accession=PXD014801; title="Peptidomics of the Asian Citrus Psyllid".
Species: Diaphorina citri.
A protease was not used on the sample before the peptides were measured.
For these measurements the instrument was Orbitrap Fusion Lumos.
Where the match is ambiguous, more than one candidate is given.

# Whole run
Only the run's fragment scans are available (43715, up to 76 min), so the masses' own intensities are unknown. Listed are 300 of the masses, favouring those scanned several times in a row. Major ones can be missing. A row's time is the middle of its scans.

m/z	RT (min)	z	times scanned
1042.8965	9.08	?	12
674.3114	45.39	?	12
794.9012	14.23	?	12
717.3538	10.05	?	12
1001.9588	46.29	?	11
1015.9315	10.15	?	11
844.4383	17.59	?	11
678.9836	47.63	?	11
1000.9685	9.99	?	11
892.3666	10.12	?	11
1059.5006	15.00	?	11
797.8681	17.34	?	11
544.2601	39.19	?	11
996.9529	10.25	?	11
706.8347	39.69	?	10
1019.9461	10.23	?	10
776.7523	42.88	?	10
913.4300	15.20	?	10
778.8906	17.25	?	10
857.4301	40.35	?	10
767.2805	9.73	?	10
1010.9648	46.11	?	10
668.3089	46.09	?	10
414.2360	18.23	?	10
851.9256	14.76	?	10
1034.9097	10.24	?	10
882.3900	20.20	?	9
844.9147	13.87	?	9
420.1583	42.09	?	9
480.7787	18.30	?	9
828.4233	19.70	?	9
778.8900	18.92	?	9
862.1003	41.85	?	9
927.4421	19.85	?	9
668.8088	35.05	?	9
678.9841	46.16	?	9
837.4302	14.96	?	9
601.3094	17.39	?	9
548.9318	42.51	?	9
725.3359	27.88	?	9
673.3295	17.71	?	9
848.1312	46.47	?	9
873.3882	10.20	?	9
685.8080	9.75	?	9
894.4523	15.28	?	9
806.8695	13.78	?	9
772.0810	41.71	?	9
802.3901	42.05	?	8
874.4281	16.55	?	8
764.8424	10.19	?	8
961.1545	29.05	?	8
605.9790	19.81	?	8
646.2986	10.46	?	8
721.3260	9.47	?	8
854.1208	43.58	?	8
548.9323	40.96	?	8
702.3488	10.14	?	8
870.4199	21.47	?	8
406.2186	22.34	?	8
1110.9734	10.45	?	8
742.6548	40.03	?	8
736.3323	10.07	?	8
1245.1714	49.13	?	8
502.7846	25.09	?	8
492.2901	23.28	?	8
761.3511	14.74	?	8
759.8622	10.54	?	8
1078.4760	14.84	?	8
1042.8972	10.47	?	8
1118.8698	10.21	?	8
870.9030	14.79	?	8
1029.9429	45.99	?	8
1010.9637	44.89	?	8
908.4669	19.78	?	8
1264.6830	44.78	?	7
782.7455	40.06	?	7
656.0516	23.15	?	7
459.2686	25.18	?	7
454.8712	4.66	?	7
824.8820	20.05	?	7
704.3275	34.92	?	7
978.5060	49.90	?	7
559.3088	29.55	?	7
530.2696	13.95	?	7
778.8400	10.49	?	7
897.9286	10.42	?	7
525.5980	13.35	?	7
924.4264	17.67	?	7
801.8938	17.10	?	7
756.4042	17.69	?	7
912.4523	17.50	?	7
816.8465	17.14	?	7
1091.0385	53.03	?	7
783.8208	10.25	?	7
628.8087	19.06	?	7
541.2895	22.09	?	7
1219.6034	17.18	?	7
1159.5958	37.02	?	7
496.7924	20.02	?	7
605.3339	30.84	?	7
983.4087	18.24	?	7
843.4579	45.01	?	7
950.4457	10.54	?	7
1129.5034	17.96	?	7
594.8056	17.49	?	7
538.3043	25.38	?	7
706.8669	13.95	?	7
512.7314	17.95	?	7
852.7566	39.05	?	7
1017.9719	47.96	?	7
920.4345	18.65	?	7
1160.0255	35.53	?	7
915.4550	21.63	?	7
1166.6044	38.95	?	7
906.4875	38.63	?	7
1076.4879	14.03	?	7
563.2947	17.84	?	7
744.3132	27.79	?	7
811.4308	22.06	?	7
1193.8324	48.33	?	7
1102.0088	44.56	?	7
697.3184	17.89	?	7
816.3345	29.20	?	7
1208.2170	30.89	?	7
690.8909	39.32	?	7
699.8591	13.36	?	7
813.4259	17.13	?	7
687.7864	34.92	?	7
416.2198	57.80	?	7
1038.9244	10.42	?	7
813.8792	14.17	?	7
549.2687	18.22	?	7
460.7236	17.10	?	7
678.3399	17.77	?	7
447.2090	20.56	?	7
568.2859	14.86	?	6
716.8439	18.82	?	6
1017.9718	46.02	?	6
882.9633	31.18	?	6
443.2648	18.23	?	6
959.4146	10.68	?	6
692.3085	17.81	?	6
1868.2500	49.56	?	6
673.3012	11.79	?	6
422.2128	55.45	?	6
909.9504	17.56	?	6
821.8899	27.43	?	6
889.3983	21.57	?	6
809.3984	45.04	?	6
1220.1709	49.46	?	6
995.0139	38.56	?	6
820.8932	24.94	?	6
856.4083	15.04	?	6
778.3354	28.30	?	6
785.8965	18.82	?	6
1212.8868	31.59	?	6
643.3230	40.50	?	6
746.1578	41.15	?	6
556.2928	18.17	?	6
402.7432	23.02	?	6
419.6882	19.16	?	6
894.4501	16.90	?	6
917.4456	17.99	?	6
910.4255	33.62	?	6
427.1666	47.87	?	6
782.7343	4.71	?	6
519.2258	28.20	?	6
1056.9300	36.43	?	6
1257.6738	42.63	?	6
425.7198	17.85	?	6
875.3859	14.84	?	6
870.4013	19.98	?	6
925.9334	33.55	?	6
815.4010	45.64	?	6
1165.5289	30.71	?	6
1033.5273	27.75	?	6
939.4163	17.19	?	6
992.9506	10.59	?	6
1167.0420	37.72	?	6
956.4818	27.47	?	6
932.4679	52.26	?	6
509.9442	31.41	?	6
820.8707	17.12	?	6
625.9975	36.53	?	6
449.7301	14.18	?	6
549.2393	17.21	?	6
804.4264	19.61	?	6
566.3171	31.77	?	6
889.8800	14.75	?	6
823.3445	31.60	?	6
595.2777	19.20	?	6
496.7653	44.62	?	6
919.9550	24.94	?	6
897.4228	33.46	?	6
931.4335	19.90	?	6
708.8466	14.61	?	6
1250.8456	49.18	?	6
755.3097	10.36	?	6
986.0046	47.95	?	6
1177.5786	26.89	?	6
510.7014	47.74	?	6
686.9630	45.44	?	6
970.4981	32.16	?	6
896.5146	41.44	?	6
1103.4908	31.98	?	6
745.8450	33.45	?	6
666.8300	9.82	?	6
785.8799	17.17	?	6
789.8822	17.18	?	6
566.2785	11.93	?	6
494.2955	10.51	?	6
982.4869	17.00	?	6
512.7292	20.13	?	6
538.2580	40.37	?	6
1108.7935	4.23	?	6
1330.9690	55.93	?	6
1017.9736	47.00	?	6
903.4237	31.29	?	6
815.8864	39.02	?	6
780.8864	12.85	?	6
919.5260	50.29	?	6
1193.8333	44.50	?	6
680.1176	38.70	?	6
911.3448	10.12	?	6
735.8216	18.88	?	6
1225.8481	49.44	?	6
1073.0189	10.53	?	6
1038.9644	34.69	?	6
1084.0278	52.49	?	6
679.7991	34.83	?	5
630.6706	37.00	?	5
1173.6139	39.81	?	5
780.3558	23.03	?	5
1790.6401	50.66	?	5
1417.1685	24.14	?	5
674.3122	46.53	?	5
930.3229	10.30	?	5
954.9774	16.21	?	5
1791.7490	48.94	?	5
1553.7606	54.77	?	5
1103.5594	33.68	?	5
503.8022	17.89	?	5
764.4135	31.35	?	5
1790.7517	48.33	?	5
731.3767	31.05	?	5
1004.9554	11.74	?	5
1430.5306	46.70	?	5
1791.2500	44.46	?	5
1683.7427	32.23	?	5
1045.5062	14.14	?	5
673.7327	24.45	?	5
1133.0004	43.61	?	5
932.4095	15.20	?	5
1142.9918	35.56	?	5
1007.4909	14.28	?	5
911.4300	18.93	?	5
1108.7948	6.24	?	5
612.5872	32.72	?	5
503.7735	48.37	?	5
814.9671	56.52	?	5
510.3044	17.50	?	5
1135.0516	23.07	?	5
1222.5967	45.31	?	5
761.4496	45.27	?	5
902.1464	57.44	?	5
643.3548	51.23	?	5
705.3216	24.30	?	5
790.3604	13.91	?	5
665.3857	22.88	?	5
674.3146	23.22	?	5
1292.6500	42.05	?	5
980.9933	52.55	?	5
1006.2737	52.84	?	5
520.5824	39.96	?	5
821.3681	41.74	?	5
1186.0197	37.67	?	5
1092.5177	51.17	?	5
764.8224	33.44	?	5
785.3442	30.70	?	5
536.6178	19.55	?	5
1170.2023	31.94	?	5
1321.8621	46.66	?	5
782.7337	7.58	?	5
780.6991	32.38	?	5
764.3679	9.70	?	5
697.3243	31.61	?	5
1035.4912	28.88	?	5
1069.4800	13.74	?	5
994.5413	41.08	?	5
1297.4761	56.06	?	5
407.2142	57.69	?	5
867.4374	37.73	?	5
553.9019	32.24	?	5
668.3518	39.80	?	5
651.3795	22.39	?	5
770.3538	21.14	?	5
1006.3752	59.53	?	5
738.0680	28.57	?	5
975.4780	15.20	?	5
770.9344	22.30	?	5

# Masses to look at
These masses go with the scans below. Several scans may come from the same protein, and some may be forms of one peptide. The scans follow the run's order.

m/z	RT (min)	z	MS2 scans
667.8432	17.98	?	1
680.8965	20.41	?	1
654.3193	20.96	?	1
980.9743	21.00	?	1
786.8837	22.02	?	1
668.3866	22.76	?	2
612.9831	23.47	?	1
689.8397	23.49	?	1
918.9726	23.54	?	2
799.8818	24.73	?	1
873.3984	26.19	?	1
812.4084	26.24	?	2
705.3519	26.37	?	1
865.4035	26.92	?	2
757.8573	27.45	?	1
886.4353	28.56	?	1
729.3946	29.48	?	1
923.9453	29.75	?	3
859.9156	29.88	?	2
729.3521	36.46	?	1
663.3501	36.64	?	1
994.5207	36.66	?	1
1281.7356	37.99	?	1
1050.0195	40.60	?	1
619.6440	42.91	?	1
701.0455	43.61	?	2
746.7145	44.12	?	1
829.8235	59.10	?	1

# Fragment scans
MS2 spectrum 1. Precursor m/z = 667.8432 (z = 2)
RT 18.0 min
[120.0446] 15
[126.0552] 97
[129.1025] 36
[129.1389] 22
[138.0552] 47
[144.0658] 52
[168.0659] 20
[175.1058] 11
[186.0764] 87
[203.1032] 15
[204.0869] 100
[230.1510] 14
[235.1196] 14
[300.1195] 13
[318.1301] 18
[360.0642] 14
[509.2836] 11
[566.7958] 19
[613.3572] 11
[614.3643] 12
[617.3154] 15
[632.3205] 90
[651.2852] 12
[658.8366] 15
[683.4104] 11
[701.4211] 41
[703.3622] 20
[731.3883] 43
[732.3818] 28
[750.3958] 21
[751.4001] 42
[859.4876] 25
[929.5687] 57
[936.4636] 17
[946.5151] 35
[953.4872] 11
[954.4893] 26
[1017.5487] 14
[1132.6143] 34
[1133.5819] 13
Peak labels:
  632.32 y5
  731.39 y6
  859.49 y7
  946.52 y8
  1017.55 y9
  509.28 y9^2
  566.80 y10^2
  617.32 y11^2
  203.10 b2
  318.13 b3
  703.36 b7
  300.12 b3-H2O
  175.11 a2
  658.84 p-H2O^2
Proposed peptide: TTDASKVPRQMT
Estimated confidence: 99%
Lower-ranked matches: none

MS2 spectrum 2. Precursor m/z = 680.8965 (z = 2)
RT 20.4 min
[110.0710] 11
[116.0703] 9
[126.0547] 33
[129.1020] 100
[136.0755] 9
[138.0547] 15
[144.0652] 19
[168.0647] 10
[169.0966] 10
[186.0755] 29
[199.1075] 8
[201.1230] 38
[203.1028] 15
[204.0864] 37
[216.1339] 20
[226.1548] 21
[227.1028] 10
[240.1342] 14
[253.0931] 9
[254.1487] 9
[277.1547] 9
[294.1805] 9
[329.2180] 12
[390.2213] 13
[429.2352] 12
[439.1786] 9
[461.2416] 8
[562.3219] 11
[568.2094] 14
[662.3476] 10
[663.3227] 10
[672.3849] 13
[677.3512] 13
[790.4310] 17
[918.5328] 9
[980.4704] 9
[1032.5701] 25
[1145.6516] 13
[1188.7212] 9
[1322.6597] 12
Peak labels:
  562.32 y5
  677.35 y6
  790.43 y7
  918.53 y8
  1032.57 y9
  1145.65 y10
  216.13 b2
  329.22 b3
  129.10 y1-H2O
  199.11 b2-NH3
  672.38 p-NH3^2
Proposed peptide: SKINKIDTSNLK
Estimated confidence: 99%
Lower-ranked matches: none

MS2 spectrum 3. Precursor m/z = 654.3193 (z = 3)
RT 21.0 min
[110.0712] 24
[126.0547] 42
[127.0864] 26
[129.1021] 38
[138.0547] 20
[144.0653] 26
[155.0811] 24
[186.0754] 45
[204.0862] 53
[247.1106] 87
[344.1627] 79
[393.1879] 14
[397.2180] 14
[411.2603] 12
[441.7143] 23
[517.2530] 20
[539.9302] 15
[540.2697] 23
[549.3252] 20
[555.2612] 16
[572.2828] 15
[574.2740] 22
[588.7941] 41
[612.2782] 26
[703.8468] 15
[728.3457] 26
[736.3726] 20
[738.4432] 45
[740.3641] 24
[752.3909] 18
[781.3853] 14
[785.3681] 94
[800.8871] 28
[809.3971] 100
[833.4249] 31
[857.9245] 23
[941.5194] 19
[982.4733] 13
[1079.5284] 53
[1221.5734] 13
Peak labels:
  247.11 y2
  344.16 y3
  555.26 y6
  612.28 y7
  982.47 y10
  1079.53 y11
  540.27 y11^2
  588.79 y12^2
  155.08 b2
  517.25 b5
  574.27 b6
  728.35 b8
  785.37 b9
  393.19 b9^2
  441.71 b10^2
  1221.57 b13
  703.85 b15^2
  809.40 b18^2
  857.92 b19^2
  800.89 b18-NH3^2
  127.09 a2
  110.07 immonium H
Proposed peptide: GPPHQGPGGPPNQKGPGGPPM
Estimated confidence: 99%
Lower-ranked matches: none

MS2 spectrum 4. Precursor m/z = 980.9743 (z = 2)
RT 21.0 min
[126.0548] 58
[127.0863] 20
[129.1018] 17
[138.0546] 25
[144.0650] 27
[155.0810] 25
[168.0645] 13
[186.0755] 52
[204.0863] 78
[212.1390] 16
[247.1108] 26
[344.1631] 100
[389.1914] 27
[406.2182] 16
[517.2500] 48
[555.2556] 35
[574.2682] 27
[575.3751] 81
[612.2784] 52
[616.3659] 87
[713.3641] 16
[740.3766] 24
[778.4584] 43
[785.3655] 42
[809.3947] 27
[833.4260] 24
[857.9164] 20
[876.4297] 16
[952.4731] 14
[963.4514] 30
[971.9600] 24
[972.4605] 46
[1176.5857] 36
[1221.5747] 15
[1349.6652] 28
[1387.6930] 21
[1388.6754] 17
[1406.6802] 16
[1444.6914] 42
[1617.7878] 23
Same neutral mass as scan 3, at another charge and at about the same time. Recurring here: that scan's b9, b13, b18^2, b19^2, y2, y3, y6 and y7.
Peak labels:
  247.11 y2
  344.16 y3
  555.26 y6
  612.28 y7
  740.38 y8
  1176.59 y12
  1387.69 y15
  1444.69 y16
  952.47 y20^2
  155.08 b2
  389.19 b4
  517.25 b5
  574.27 b6
  785.37 b9
  1221.57 b13
  1349.67 b14
  1406.68 b15
  1617.79 b18
  809.39 b18^2
  857.92 b19^2
  1388.68 b15-H2O
  127.09 a2
  971.96 p-H2O^2
  972.46 p-NH3^2
Proposed peptide: GPPHQGPGGPPNQKGPGGPPM
Estimated confidence: 99%
Lower-ranked matches: none

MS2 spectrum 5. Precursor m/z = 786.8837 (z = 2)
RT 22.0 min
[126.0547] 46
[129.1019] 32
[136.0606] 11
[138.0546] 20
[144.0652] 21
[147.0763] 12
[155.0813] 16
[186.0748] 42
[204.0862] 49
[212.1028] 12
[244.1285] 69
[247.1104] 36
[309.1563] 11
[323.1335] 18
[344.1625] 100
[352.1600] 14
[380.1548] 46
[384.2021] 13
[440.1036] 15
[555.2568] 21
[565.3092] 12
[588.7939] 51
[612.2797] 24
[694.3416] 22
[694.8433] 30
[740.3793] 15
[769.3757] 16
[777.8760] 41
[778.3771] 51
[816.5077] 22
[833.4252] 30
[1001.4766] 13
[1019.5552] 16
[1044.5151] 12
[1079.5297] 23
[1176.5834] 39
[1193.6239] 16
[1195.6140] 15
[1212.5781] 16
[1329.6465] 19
Relative to scan 4, this peptide measures about 388.18 Da lighter. Shared peaks include scan 4's y2, y3, y6, y7, y8 and y12.
Peak labels:
  247.11 y2
  344.16 y3
  555.26 y6
  612.28 y7
  740.38 y8
  1079.53 y11
  1176.58 y12
  588.79 y12^2
  694.34 y15^2
  323.13 b4-NH3
  380.15 b5-NH3
  1001.48 b11-NH3
  1212.58 b14-NH3
  777.88 p-H2O^2
  155.08 internal-GP
  212.10 internal-PN
  309.16 internal-PPN
  565.31 internal-PPNQK
  694.84 y15^2+i
  778.38 p-H2O^2+i
Proposed peptide: QGPGGPPNQKGPGGPPM
Estimated confidence: 99%
Lower-ranked matches: none

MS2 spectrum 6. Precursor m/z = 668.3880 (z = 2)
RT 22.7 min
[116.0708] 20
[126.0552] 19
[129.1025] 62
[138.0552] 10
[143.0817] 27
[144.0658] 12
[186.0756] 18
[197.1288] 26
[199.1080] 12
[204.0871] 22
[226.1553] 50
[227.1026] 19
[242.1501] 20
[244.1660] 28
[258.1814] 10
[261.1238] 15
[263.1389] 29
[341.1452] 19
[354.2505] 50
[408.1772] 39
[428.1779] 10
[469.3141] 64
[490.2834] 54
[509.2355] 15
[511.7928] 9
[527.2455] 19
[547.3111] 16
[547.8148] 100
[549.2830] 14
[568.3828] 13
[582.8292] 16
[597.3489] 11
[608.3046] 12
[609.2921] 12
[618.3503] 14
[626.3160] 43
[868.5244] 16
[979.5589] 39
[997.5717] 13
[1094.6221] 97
Peak labels:
  116.07 y1
  244.17 y2
  469.31 y4
  568.38 y5
  868.52 y8
  997.57 y9
  1094.62 y10
  547.81 y10^2
  597.35 y11^2
  143.08 b2
  242.15 b3
  226.16 y2-H2O
  354.25 y3-H2O
  979.56 y9-H2O
  490.28 y9-H2O^2
  197.13 internal-VP
  199.11 internal-PE-CO
  227.10 internal-PE
  341.15 internal-PEN
  428.18 internal-PENS
  527.25 internal-PENSV
  626.32 internal-PENSVV
Proposed peptide: AAVPENSVVPKKP
Estimated confidence: 99%
Lower-ranked matches: none

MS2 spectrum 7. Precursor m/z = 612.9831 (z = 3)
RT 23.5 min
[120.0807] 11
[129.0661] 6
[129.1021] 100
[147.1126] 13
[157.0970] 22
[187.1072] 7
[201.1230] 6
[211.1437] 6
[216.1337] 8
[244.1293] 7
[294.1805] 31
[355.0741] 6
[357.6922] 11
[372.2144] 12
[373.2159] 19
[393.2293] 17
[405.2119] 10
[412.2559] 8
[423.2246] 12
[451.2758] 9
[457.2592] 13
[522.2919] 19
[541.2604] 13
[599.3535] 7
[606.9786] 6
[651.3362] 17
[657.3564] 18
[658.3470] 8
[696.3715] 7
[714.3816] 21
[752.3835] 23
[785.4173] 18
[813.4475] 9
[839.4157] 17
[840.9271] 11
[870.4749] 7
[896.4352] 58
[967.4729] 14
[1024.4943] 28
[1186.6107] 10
Peak labels:
  147.11 y1
  294.18 y2
  423.22 y3
  522.29 y4
  651.34 y5
  752.38 y6
  839.42 y7
  896.44 y8
  967.47 y9
  1024.49 y10
  840.93 y16^2
  157.10 b2
  599.35 b6
  714.38 b7
  357.69 b7^2
  813.45 b8
  870.47 b9
  1186.61 b13
  405.21 y3-H2O
  696.37 b7-H2O
  129.10 a2
  244.13 a3
  606.98 p-H2O^3
  129.07 internal-GA
  120.08 immonium F
Proposed peptide: GVDKKADVGAGSTEVEFK
Estimated confidence: 99%
Lower-ranked matches: none

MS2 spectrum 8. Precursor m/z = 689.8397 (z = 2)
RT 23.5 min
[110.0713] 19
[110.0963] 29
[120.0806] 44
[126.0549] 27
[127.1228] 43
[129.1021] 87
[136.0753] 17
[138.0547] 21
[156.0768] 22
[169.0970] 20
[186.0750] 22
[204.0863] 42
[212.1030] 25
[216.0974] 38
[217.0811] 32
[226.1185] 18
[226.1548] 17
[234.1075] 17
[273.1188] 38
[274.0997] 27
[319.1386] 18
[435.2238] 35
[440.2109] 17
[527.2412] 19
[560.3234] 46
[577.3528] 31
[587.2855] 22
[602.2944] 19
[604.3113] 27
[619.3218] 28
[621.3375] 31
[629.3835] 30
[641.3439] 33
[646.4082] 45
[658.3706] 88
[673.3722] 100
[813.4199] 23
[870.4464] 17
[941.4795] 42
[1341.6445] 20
Peak labels:
  234.11 y2
  813.42 b9
  870.45 b10
  941.48 b11
  216.10 y2-H2O
  217.08 y2-NH3
  273.12 y3-H2O
  274.10 y3-NH3
  226.12 b2-NH3
  319.14 internal-FGN
  120.08 immonium F
Proposed peptide: NKGASQAGVGAFGNT
Estimated confidence: 90%
Lower-ranked matches: none

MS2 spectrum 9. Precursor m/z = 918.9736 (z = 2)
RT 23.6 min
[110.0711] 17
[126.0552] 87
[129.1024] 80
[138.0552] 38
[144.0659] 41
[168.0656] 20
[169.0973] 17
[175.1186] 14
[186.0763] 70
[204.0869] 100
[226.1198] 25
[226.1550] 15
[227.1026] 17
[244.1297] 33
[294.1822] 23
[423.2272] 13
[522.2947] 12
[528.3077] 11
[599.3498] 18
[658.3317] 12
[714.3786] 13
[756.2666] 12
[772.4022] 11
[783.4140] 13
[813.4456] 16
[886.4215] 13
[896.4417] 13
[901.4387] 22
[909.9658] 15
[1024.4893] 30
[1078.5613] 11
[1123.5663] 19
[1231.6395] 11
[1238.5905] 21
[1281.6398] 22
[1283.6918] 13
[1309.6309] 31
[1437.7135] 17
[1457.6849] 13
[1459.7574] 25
Same neutral mass as scan 7, at another charge and at about the same time. Shared peaks include that scan's b6, b7, b8, y2, y3, y4, y8 and y10.
Peak labels:
  294.18 y2
  423.23 y3
  522.29 y4
  896.44 y8
  1024.49 y10
  1123.57 y11
  1238.59 y12
  1309.63 y13
  1437.71 y14
  783.41 y15^2
  528.31 b5
  599.35 b6
  714.38 b7
  813.45 b8
  658.33 b14^2
  129.10 a2
  244.13 a3
  909.97 p-H2O^2
Proposed peptide: GVDKKADVGAGSTEVEFK
Estimated confidence: 99%
Lower-ranked matches: none

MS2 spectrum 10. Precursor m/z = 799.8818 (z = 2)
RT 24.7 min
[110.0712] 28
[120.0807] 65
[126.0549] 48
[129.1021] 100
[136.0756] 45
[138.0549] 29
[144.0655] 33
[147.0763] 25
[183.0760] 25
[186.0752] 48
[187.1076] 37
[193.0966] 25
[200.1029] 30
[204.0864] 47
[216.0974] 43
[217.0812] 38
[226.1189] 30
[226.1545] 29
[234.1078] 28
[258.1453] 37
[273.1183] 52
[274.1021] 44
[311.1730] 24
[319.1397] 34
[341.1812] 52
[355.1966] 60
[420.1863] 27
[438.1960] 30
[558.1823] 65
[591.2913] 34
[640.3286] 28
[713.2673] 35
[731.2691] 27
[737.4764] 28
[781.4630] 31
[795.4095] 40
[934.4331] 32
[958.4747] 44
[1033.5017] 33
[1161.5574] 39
Compared with scan 8, the neutral mass is about 220.08 Da heavier. The peaks in common include that scan's y2. Moved by the same mass: scan 8's b9 to 1033.50 (b11 here), b11 to 1161.56 (b13 here).
Peak labels:
  234.11 y2
  438.20 y4
  591.29 b6
  934.43 b10
  1033.50 b11
  1161.56 b13
  216.10 y2-H2O
  217.08 y2-NH3
  273.12 y3-H2O
  274.10 y3-NH3
  420.19 y4-H2O
  193.10 a2
  319.14 internal-FGN
  120.08 immonium F
  136.08 immonium Y
Proposed peptide: GYNKGASQAGVGAFGNT
Estimated confidence: 90%
Lower-ranked matches: none

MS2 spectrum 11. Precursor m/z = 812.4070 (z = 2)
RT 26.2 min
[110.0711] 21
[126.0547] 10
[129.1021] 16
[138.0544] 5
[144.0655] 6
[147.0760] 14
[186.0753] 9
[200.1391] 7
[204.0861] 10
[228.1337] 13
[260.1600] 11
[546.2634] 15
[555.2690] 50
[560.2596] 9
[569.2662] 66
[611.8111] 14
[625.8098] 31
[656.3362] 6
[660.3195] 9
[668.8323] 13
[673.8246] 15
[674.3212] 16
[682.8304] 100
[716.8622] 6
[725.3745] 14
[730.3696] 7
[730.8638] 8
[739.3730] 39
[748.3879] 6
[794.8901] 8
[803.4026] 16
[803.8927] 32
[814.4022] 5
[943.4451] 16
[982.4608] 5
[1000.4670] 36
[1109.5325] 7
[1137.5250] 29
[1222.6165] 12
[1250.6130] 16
Peak labels:
  147.08 y1
  260.16 y2
  656.34 b5
  814.40 b7
  943.45 b8
  1000.47 b9
  1137.53 b10
  569.27 b10^2
  1250.61 b11
  625.81 b11^2
  682.83 b12^2
  739.37 b13^2
  982.46 b9-H2O
  560.26 b10-H2O^2
  673.82 b12-H2O^2
  674.32 b12-NH3^2
  730.37 b13-H2O^2
  730.86 b13-NH3^2
  1109.53 a10
  1222.62 a11
  803.40 p-H2O^2
  803.89 p-NH3^2
  200.14 internal-LN-CO
  228.13 internal-LN
  110.07 immonium H
Proposed peptide: EEQLRASEGHLNLQ
Estimated confidence: 99%
Lower-ranked matches: none

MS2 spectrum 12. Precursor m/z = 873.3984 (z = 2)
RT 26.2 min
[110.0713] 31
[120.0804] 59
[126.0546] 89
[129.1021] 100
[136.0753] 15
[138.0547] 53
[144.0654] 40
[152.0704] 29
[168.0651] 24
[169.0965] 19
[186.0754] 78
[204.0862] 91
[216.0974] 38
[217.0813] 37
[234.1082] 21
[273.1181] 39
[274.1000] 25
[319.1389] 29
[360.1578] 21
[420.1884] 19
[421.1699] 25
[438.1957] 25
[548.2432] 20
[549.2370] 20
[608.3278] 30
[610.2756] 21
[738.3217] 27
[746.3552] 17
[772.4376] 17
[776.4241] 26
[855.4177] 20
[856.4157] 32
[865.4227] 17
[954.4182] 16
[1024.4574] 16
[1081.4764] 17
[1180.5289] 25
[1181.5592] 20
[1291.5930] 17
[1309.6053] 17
Relative to scan 10, the neutral mass is about 147.03 Da heavier. Recurring here: scan 10's y2 and y4. Moved by the same mass: scan 10's b6 to 738.32 (b7 here), b10 to 1081.48 (b11 here), b11 to 1180.53 (b12 here).
Peak labels:
  234.11 y2
  438.20 y4
  610.28 b5
  738.32 b7
  1024.46 b10
  1081.48 b11
  1180.53 b12
  216.10 y2-H2O
  217.08 y2-NH3
  273.12 y3-H2O
  274.10 y3-NH3
  420.19 y4-H2O
  421.17 y4-NH3
  548.24 y6-H2O
  549.24 y6-NH3
  1291.59 b14-NH3
  319.14 internal-FGN
  120.08 immonium F
  136.08 immonium Y
Proposed peptide: M[Oxidation]GYNKGASQAGVGAFGNT
Estimated confidence: 90%
Lower-ranked matches: none

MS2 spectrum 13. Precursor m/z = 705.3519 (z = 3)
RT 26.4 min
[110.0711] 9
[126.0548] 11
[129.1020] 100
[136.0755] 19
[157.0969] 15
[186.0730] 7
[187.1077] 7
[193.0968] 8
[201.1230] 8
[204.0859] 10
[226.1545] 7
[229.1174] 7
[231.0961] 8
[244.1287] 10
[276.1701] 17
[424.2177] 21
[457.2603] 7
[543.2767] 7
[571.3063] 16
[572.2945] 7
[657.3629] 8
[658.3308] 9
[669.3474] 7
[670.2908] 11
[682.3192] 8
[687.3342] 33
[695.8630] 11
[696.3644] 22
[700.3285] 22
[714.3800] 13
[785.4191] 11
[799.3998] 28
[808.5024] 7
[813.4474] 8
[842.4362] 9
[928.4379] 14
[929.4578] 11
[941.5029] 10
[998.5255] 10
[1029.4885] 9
Relative to scan 9, the neutral mass is about 277.10 Da heavier. The peaks in common include that scan's b7, b8 and b14^2. Shifted by that mass: scan 9's y3 to 700.33 (y6 here), y4 to 799.40 (y7 here).
Peak labels:
  424.22 y4
  700.33 y6
  799.40 y7
  928.44 y8
  1029.49 y9
  157.10 b2
  714.38 b7
  813.45 b8
  941.50 b10
  998.53 b11
  543.28 b12^2
  658.33 b14^2
  682.32 y6-H2O
  696.36 b7-H2O
  929.46 b19-H2O^2
  129.10 a2
  244.13 a3
  201.12 internal-EV-CO
  229.12 internal-EV
  231.10 internal-TE
  276.17 internal-FK
  136.08 immonium Y
Proposed peptide: GVDKKADVGAGSTEVEFKGYG
Estimated confidence: 99%
Lower-ranked matches: none

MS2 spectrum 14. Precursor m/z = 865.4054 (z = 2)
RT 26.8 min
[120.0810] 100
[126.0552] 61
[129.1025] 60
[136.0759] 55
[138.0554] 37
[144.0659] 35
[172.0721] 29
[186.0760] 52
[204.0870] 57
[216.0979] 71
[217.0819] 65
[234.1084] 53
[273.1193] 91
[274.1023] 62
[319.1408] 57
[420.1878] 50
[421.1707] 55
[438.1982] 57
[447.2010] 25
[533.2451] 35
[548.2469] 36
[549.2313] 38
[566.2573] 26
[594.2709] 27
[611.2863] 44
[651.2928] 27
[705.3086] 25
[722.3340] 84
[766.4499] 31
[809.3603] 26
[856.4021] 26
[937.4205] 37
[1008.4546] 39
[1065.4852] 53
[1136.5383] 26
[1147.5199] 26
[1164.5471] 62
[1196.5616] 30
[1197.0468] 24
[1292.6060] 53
Against scan 12, the neutral mass is about 15.99 Da lighter. Shared peaks include that scan's y2 and y4. Shifted by that mass: scan 12's b7 to 722.33, b10 to 1008.45, b11 to 1065.49, b12 to 1164.55.
Peak labels:
  234.11 y2
  438.20 y4
  566.26 y6
  1136.54 y13
  594.27 b5
  651.29 b6
  722.33 b7
  809.36 b8
  937.42 b9
  1008.45 b10
  1065.49 b11
  533.25 b11^2
  1164.55 b12
  611.29 b13^2
  1292.61 b14
  216.10 y2-H2O
  217.08 y2-NH3
  273.12 y3-H2O
  274.10 y3-NH3
  420.19 y4-H2O
  421.17 y4-NH3
  548.25 y6-H2O
  549.23 y6-NH3
  705.31 b7-NH3
  1147.52 b12-NH3
  856.40 p-H2O^2
  172.07 internal-GN
  319.14 internal-FGN
  120.08 immonium F
  136.08 immonium Y
Proposed peptide: MGYNKGASQAGVGAFGNT
Estimated confidence: 99%
Lower-ranked matches: none

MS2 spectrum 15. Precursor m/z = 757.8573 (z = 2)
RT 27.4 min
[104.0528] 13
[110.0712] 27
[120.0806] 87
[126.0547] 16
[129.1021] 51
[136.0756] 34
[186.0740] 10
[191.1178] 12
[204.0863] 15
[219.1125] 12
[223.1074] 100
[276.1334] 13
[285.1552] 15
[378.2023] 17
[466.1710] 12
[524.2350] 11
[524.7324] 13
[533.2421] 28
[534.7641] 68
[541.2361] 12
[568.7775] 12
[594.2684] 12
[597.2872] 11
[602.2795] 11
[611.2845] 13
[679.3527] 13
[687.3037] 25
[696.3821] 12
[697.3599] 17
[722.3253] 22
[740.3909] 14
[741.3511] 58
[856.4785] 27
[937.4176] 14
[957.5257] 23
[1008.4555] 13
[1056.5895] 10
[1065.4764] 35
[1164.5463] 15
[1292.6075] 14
Relative to scan 14, this peptide measures about 215.10 Da lighter. Recurring here: that scan's b7, b9, b10, b11, b11^2, b12, b13^2 and b14. Shifted by that mass: that scan's y4 to 223.11 (y2 here).
Peak labels:
  223.11 y2
  466.17 b4
  594.27 b5
  722.33 b7
  937.42 b9
  1008.46 b10
  1065.48 b11
  533.24 b11^2
  1164.55 b12
  611.28 b13^2
  1292.61 b14
  276.13 y3-H2O
  524.24 b11-H2O^2
  524.73 b11-NH3^2
  602.28 b13-H2O^2
  191.12 internal-AF-CO
  219.11 internal-AF
  285.16 internal-AGVG
  104.05 immonium M
  120.08 immonium F
  136.08 immonium Y
Proposed peptide: MGYNKGASQAGVGAFG
Estimated confidence: 99%
Lower-ranked matches: none

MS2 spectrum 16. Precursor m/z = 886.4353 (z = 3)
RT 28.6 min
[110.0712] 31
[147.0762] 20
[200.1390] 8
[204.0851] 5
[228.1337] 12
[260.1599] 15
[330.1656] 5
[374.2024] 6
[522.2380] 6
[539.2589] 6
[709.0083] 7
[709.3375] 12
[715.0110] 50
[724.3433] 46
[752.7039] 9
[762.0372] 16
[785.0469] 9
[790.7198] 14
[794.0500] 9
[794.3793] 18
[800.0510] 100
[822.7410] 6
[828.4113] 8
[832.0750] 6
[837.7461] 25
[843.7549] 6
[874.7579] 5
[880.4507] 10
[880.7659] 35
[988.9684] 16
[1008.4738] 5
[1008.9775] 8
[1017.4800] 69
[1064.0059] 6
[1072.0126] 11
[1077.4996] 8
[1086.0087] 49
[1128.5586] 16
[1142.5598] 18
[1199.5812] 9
Against scan 11, this peptide measures about 1033.48 Da heavier. Shared peaks include that scan's y1 and y2. Shifted by that mass, divided by the ion's charge: scan 11's b10^2 to 1086.01 (b18^2 here), b11^2 to 1142.56 (b19^2 here), b12^2 to 1199.58 (b20^2 here).
Peak labels:
  147.08 y1
  260.16 y2
  374.20 y3
  988.97 b16^2
  1017.48 b17^2
  1086.01 b18^2
  1142.56 b19^2
  1199.58 b20^2
  1008.47 b17-H2O^2
  1077.50 b18-NH3^2
  880.77 p-NH3^3
  200.14 internal-LN-CO
  228.13 internal-LN
  110.07 immonium H
  1008.98 b17-H2O^2+i
Proposed peptide: EENKREFTEEQLRASEGHLNLQ
Estimated confidence: 90%
Lower-ranked matches: none

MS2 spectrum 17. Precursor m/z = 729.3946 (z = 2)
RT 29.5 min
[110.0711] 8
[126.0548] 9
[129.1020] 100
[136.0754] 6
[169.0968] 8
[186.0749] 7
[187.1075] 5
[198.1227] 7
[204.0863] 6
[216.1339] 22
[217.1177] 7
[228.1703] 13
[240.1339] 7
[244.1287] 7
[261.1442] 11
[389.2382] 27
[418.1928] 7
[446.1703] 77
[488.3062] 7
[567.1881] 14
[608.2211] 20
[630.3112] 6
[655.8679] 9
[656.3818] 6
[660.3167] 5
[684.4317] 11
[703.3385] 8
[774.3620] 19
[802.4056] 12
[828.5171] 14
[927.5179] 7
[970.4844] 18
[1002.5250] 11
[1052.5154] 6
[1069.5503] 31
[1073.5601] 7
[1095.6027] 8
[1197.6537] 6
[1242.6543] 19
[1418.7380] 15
Peak labels:
  261.14 y2
  389.24 y3
  488.31 y4
  684.43 y6
  927.52 y8
  1242.65 y11
  216.13 b2
  418.19 b4
  660.32 b6
  774.36 b7
  970.48 b9
  1069.55 b10
  1197.65 b11
  655.87 b12^2
  198.12 b2-H2O
  1052.52 b10-NH3
Proposed peptide: SKSDIENPVVKIE
Estimated confidence: 99%
Lower-ranked matches: none

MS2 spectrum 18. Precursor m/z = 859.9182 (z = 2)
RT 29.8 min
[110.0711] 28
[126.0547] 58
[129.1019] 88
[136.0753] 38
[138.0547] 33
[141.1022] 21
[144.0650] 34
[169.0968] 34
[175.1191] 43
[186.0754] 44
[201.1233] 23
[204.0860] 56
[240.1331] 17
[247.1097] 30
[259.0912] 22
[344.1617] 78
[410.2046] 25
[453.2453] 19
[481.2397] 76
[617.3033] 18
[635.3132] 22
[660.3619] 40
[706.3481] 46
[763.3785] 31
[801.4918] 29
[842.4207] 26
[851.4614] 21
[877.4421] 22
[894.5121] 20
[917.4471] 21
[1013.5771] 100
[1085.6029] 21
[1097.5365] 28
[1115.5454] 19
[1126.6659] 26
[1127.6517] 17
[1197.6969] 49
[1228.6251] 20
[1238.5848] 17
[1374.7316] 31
Peak labels:
  1238.58 y13
  169.10 b2
  410.20 b5
  481.24 b6
  635.31 b8
  706.35 b9
  763.38 b10
  917.45 b12
  1115.55 b14
  1228.63 b15
  617.30 b8-H2O
  842.42 b11-H2O
  1097.54 b14-H2O
  141.10 a2
  453.25 a6
Proposed peptide: APPSGAPGAGPGPTIEEVD
Estimated confidence: 99%
Lower-ranked matches: none

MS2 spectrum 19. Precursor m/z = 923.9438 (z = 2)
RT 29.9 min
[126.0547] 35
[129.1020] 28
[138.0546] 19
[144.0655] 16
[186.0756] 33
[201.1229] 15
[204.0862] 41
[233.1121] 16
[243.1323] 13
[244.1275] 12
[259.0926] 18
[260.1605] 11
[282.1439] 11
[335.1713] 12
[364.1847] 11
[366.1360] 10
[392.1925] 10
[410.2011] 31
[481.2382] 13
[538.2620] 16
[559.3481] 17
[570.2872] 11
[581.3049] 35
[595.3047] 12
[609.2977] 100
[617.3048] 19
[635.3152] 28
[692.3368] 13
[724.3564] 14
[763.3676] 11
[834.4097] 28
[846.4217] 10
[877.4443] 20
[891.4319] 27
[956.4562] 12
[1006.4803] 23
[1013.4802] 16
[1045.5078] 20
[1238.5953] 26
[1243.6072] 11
Against scan 18, this peptide measures about 128.05 Da heavier. Recurring here: that scan's y13. Moved by the same mass: that scan's b5 to 538.26 (b7 here), b6 to 609.30 (b8 here), b8 to 763.37 (b10 here), b9 to 834.41 (b11 here), b10 to 891.43 (b12 here).
Peak labels:
  233.11 y2
  956.46 y9
  1013.48 y10
  1238.60 y13
  481.24 b6
  538.26 b7
  609.30 b8
  763.37 b10
  834.41 b11
  891.43 b12
  1045.51 b14
  1243.61 b16
  581.30 a8
  282.14 internal-PPS
  410.20 internal-PPSGA
  595.30 internal-PGPTIE
Proposed peptide: AGAPPSGAPGAGPGPTIEEVD
Estimated confidence: 90%
Lower-ranked matches: none

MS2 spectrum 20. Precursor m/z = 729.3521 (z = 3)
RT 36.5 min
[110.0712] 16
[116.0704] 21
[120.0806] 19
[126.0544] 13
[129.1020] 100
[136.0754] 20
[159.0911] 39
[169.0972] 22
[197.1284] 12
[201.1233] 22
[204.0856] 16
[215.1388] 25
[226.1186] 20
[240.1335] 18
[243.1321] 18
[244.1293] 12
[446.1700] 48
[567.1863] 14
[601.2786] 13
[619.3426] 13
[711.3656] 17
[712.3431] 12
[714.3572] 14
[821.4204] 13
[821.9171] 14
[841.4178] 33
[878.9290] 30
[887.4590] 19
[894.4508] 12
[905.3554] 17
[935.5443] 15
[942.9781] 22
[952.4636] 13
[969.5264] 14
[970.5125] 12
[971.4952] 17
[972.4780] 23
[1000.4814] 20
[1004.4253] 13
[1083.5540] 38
Peak labels:
  841.42 y6
  969.53 y7
  1083.55 y8
  821.42 y14^2
  878.93 y15^2
  942.98 y16^2
  1000.48 y17^2
  905.36 b8
  1004.43 b9
  243.13 y2-H2O
  120.08 immonium F
  136.08 immonium Y
  159.09 immonium W
  821.92 y14^2+i
Proposed peptide: WDKDASSDVVNKFRNYEI
Estimated confidence: 99%
Lower-ranked matches: none

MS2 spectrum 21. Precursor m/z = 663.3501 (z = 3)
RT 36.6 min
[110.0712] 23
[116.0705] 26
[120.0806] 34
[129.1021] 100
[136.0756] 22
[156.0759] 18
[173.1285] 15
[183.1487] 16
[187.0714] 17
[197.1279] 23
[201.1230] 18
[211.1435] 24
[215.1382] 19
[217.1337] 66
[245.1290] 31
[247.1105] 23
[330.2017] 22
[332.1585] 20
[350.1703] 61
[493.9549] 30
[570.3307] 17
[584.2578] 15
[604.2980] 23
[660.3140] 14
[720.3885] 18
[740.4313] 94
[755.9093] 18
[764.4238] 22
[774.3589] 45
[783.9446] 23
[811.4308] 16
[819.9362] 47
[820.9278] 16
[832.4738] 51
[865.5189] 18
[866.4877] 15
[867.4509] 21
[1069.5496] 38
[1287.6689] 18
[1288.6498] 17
Compared with scan 17, this peptide measures about 530.25 Da heavier. The peaks in common include scan 17's b6, b7 and b10.
Peak labels:
  350.17 y3
  660.31 b6
  774.36 b7
  1069.55 b10
  720.39 b13^2
  755.91 b14^2
  819.94 b15^2
  332.16 y3-H2O
  811.43 b15-NH3^2
  120.08 immonium F
Proposed peptide: SKSDIENPVVKIEAQPFS
Estimated confidence: 90%
Lower-ranked matches: none

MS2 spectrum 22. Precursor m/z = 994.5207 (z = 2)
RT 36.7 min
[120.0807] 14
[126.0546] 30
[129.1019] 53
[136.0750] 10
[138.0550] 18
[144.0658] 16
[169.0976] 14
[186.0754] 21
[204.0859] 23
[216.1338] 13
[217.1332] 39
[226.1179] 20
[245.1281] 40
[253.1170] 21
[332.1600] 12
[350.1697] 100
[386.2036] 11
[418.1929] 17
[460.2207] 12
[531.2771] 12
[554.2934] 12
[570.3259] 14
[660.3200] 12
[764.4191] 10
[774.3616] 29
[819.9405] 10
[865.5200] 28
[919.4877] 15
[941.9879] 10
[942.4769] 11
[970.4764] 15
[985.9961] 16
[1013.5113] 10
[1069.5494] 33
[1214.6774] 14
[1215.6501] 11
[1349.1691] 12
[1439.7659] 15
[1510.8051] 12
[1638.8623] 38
Same neutral mass as scan 21, in a different charge state and at about the same time. The peaks in common include scan 21's b6, b7, b10, b15^2 and y3.
Peak labels:
  253.12 y2
  350.17 y3
  919.49 y8
  1214.68 y11
  216.13 b2
  418.19 b4
  531.28 b5
  660.32 b6
  774.36 b7
  970.48 b9
  1069.55 b10
  1439.77 b13
  1510.81 b14
  1638.86 b15
  819.94 b15^2
  941.99 b17^2
  332.16 y3-H2O
  460.22 y4-H2O
  942.48 y17-NH3^2
  986.00 p-NH3^2
  217.13 internal-PF-CO
  226.12 internal-QP
  245.13 internal-PF
  120.08 immonium F
Proposed peptide: SKSDIENPVVKIEAQPFS
Estimated confidence: 99%
Lower-ranked matches: none

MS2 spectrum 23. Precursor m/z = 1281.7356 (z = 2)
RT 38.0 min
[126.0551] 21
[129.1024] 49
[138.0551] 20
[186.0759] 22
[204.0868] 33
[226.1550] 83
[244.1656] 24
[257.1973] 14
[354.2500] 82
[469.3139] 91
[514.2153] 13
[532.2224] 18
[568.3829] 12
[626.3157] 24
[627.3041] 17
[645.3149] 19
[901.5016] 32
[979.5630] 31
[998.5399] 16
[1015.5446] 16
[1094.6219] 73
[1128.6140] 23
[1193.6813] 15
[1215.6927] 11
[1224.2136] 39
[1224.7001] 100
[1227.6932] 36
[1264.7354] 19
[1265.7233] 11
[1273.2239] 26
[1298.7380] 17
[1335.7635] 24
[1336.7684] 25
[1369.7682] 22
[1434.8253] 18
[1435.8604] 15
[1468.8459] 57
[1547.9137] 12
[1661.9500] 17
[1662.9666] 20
Against scan 6, this peptide measures about 1226.70 Da heavier. Shared peaks include scan 6's y2, y4, y5 and y10. Shifted by that mass: that scan's b2 to 1369.77 (b13 here), b3 to 1468.85 (b14 here).
Peak labels:
  244.17 y2
  469.31 y4
  568.38 y5
  1094.62 y10
  1193.68 y11
  1264.74 y12
  1335.76 y13
  1434.83 y14
  1547.91 y15
  1661.95 y16
  532.22 b5
  645.31 b6
  901.50 b8
  1015.54 b9
  1128.61 b10
  1227.69 b11
  1298.74 b12
  1369.77 b13
  1468.85 b14
  1224.21 b23^2
  226.16 y2-H2O
  354.25 y3-H2O
  979.56 y9-H2O
  514.22 b5-H2O
  627.30 b6-H2O
  1215.69 b23-NH3^2
  1273.22 p-NH3^2
  257.20 internal-KK
  626.32 internal-PENSVV
  1336.77 y13+i
  1662.97 y16+i
Proposed peptide: SSLDELKKNLVAAVPENSVVPKKP
Estimated confidence: 99%
Lower-ranked matches: none

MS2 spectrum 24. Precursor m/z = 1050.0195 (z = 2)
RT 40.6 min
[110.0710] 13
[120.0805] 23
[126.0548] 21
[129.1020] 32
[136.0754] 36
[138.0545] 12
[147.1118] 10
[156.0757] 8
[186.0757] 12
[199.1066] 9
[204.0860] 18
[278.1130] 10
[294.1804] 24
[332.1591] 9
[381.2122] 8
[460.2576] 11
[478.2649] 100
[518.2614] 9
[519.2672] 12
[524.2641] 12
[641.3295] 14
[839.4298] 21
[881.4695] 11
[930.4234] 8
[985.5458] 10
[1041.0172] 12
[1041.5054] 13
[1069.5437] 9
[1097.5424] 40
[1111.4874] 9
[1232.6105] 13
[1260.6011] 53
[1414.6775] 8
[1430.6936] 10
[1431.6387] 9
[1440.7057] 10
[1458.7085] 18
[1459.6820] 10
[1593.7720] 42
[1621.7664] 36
Peak labels:
  147.11 y1
  294.18 y2
  381.21 y3
  478.26 y4
  641.33 y5
  839.43 y7
  524.26 b4
  881.47 b7
  1097.54 b9
  1260.60 b10
  1458.71 b12
  1621.77 b13
  129.10 y1-H2O
  460.26 y4-H2O
  1440.71 b12-H2O
  1069.54 a9
  1232.61 a10
  1593.77 a13
  1041.02 p-H2O^2
  1041.51 p-NH3^2
  199.11 internal-PT
  332.16 internal-PSF
  120.08 immonium F
  136.08 immonium Y
Proposed peptide: GFYRPFISEYPTYPSFK
Estimated confidence: 99%
Lower-ranked matches: none

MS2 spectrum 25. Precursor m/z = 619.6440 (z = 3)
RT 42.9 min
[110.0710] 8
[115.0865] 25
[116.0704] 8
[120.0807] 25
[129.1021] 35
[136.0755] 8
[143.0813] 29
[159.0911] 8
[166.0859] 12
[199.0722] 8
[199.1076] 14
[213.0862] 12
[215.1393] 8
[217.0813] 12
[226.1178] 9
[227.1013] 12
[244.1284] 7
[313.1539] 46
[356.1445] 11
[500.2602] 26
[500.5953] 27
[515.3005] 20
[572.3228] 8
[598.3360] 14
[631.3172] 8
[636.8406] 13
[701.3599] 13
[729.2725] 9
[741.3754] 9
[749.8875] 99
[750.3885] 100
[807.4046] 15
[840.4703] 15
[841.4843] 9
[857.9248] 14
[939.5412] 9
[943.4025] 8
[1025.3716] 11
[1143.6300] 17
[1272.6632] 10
Peak labels:
  166.09 y1
  598.34 y4
  840.47 y6
  939.54 y7
  1143.63 y9
  572.32 y9^2
  1272.66 y10
  636.84 y10^2
  701.36 y11^2
  749.89 y12^2
  807.40 y13^2
  857.92 y14^2
  143.08 b2
  244.13 b3
  741.38 y12-NH3^2
  226.12 b3-H2O
  115.09 a2
  199.07 internal-TD-H2O
  199.11 internal-PE-CO
  213.09 internal-DP
  217.08 internal-TD
  227.10 internal-PE
  356.14 internal-PEE
  120.08 immonium F
  136.08 immonium Y
  750.39 y12^2+i
Proposed peptide: AATDPEEGFVNKYLRF
Estimated confidence: 99%
Lower-ranked matches: none

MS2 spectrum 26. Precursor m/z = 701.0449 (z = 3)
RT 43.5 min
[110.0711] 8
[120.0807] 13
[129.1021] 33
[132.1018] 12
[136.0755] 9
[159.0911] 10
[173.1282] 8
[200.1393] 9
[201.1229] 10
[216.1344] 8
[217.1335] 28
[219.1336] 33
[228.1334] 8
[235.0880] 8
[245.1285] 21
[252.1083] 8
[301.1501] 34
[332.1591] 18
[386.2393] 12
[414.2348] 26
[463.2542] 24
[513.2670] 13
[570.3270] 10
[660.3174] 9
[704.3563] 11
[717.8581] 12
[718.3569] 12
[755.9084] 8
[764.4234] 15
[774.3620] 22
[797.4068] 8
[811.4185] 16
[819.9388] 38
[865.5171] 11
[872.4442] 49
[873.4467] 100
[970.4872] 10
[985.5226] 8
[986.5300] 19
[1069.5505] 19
Compared with scan 21, the neutral mass is about 113.08 Da heavier. The peaks in common include scan 21's b6, b7, b10, b14^2 and b15^2. Shifted by that mass: that scan's y3 to 463.25 (y4 here).
Peak labels:
  132.10 y1
  219.13 y2
  463.25 y4
  216.13 b2
  660.32 b6
  774.36 b7
  970.49 b9
  1069.55 b10
  755.91 b14^2
  819.94 b15^2
  985.52 b18^2
  201.12 y2-H2O
  513.27 b5-H2O
  811.42 b15-NH3^2
  332.16 internal-PFS
  120.08 immonium F
Proposed peptide: SKSDIENPVVKIEAQPFSL
Estimated confidence: 99%
Lower-ranked matches: none

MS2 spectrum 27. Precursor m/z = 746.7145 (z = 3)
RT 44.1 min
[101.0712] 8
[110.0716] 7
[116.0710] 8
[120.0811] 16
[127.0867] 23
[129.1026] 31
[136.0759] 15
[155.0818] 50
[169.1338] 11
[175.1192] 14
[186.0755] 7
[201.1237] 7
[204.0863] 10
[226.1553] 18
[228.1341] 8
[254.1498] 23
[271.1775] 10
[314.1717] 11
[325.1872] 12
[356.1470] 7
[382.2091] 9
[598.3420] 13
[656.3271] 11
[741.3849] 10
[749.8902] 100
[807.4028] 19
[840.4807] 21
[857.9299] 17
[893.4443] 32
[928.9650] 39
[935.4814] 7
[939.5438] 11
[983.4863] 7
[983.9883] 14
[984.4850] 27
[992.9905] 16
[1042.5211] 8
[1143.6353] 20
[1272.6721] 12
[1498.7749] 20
Against scan 25, this peptide measures about 381.21 Da heavier. The peaks in common include that scan's y4, y6, y7, y9, y10, y12^2, y13^2 and y14^2.
Peak labels:
  598.34 y4
  840.48 y6
  939.54 y7
  1143.64 y9
  1272.67 y10
  1498.77 y12
  749.89 y12^2
  807.40 y13^2
  857.93 y14^2
  893.44 y15^2
  928.97 y16^2
  992.99 y17^2
  1042.52 y18^2
  155.08 b2
  254.15 b3
  382.21 b4
  741.38 y12-NH3^2
  983.99 y17-H2O^2
  984.49 y17-NH3^2
  127.09 a2
  226.16 a3
  228.13 internal-VQ
  325.19 internal-PVQ
  356.15 internal-PEE
  101.07 immonium Q
  120.08 immonium F
  136.08 immonium Y
Proposed peptide: GPVQAATDPEEGFVNKYLRF
Estimated confidence: 99%
Lower-ranked matches: none

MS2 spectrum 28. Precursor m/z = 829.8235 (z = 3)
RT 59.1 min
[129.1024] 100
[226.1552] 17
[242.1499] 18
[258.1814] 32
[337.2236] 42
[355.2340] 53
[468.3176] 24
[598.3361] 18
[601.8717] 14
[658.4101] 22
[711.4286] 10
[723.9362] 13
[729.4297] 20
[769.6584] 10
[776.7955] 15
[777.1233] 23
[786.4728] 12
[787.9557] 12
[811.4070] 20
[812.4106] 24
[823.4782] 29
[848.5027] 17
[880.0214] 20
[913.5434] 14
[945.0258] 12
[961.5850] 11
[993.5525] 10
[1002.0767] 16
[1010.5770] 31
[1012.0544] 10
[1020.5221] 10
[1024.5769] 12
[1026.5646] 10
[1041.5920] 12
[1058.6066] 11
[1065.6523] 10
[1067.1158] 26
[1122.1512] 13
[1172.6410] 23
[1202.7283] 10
Peak labels:
  729.43 y7
  913.54 y9
  1041.59 y10
  1172.64 y11
  1010.58 y19^2
  1067.12 y20^2
  242.15 b2
  355.23 b3
  468.32 b4
  1065.65 b10
  1202.73 b11
  601.87 b11^2
  658.41 b12^2
  723.94 b13^2
  787.96 b14^2
  823.48 b15^2
  880.02 b16^2
  1122.15 b21^2
  1024.58 y10-NH3
  1002.08 y19-NH3^2
  1058.61 y20-NH3^2
  337.22 b3-H2O
Proposed peptide: [Acetyl]-AKLLGLDKLAHLMQAIKQNGGIL
Estimated confidence: 95%
Lower-ranked matches: none

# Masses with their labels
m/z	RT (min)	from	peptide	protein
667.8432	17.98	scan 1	TTDASKVPRQMT	40S ribosomal protein S10-like (Q0PXY1)
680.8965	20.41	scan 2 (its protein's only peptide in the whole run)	SKINKIDTSNLK	Uncharacterized protein LOC103515448 (A0A1S3DBV4) (rests on one peptide)
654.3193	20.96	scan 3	GPPHQGPGGPPNQKGPGGPPM	Proline-rich protein 2-like (A0A1S3D766)
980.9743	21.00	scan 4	GPPHQGPGGPPNQKGPGGPPM	Proline-rich protein 2-like (A0A1S3D766)
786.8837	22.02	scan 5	QGPGGPPNQKGPGGPPM	Proline-rich protein 2-like (A0A1S3D766)
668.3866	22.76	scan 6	AAVPENSVVPKKP	Uncharacterized protein LOC103515738 isoform X1 (A0A1S3DC18)
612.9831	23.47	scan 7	GVDKKADVGAGSTEVEFK	40S ribosomal protein S10-like (Q0PXY1)
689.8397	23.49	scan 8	NKGASQAGVGAFGNT	Calponin (A0A1S3D7F8)
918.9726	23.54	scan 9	GVDKKADVGAGSTEVEFK	40S ribosomal protein S10-like (Q0PXY1)
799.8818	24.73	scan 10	GYNKGASQAGVGAFGNT	Calponin (A0A1S3D7F8)
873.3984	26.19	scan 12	M[Oxidation]GYNKGASQAGVGAFGNT	Calponin (A0A1S3D7F8)
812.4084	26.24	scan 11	EEQLRASEGHLNLQ	Calponin (A0A1S3D7F8)
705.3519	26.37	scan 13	GVDKKADVGAGSTEVEFKGYG	40S ribosomal protein S10-like (Q0PXY1)
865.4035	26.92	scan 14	MGYNKGASQAGVGAFGNT	Calponin (A0A1S3D7F8)
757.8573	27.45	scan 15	MGYNKGASQAGVGAFG	Calponin (A0A1S3D7F8)
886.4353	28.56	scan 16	EENKREFTEEQLRASEGHLNLQ	Calponin (A0A1S3D7F8)
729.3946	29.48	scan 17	SKSDIENPVVKIE	Pyridoxal kinase (A0A3Q0J2X6)
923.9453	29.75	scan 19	AGAPPSGAPGAGPGPTIEEVD	Heat shock 70 kDa protein cognate 4 (A0A3Q0JJZ7)
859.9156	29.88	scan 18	APPSGAPGAGPGPTIEEVD	Heat shock 70 kDa protein cognate 4 (A0A3Q0JJZ7)
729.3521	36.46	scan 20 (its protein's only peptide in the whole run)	WDKDASSDVVNKFRNYEI	J domain-containing protein (A0A1S3D6T6) (rests on one peptide)
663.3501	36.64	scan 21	SKSDIENPVVKIEAQPFS	Pyridoxal kinase (A0A3Q0J2X6)
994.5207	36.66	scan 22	SKSDIENPVVKIEAQPFS	Pyridoxal kinase (A0A3Q0J2X6)
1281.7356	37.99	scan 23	SSLDELKKNLVAAVPENSVVPKKP	Uncharacterized protein LOC103515738 isoform X1 (A0A1S3DC18)
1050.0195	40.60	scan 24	GFYRPFISEYPTYPSFK	Uncharacterized protein LOC103524647 isoform X1 (A0A1S3DUM4)
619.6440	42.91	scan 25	AATDPEEGFVNKYLRF	Uncharacterized protein LOC103515340 isoform X1 (A0A1S4EIY3)
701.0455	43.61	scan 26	SKSDIENPVVKIEAQPFSL	Pyridoxal kinase (A0A3Q0J2X6)
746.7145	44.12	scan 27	GPVQAATDPEEGFVNKYLRF	Uncharacterized protein LOC103515340 isoform X1 (A0A1S4EIY3)
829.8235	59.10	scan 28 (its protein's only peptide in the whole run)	[Acetyl]-AKLLGLDKLAHLMQAIKQNGGIL	NADH dehydrogenase [ubiquinone] 1 alpha subcomplex subunit 12 (A0A1S3DTE6) (rests on one peptide)

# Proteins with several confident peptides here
- Scans 1, 7, 9 and 13: 3 peptides of 40S ribosomal protein S10-like (LOC103519819, Q0PXY1). These scans cover residues 97-108 and 129-149 of its 159 residues.
- Scans 3, 4 and 5: 2 peptides of Proline-rich protein 2-like (LOC103511948, A0A1S3D766). These scans cover residues 28-48 of its 265 residues.
- Scans 6 and 23: 2 peptides of Uncharacterized protein LOC103515738 isoform X1 (LOC103515738, A0A1S3DC18). These scans cover residues 80-103 of its 103 residues.
- Scans 8, 10, 11, 12, 14, 15 and 16: 6 peptides of Calponin (LOC103513027, A0A1S3D7F8). These scans cover residues 127-166 of its 169 residues.
- Scans 17, 21, 22 and 26: 3 peptides of Pyridoxal kinase (LOC103511564, A0A3Q0J2X6). These scans cover residues 338-356 of its 356 residues.
- Scans 18 and 19: 2 peptides of Heat shock 70 kDa protein cognate 4 (LOC103523236, A0A3Q0JJZ7). These scans cover residues 446-466 of its 466 residues.
- Scans 25 and 27: 2 peptides of Uncharacterized protein LOC103515340 isoform X1 (LOC103515340, A0A1S4EIY3). These scans cover residues 197-216 of its 216 residues.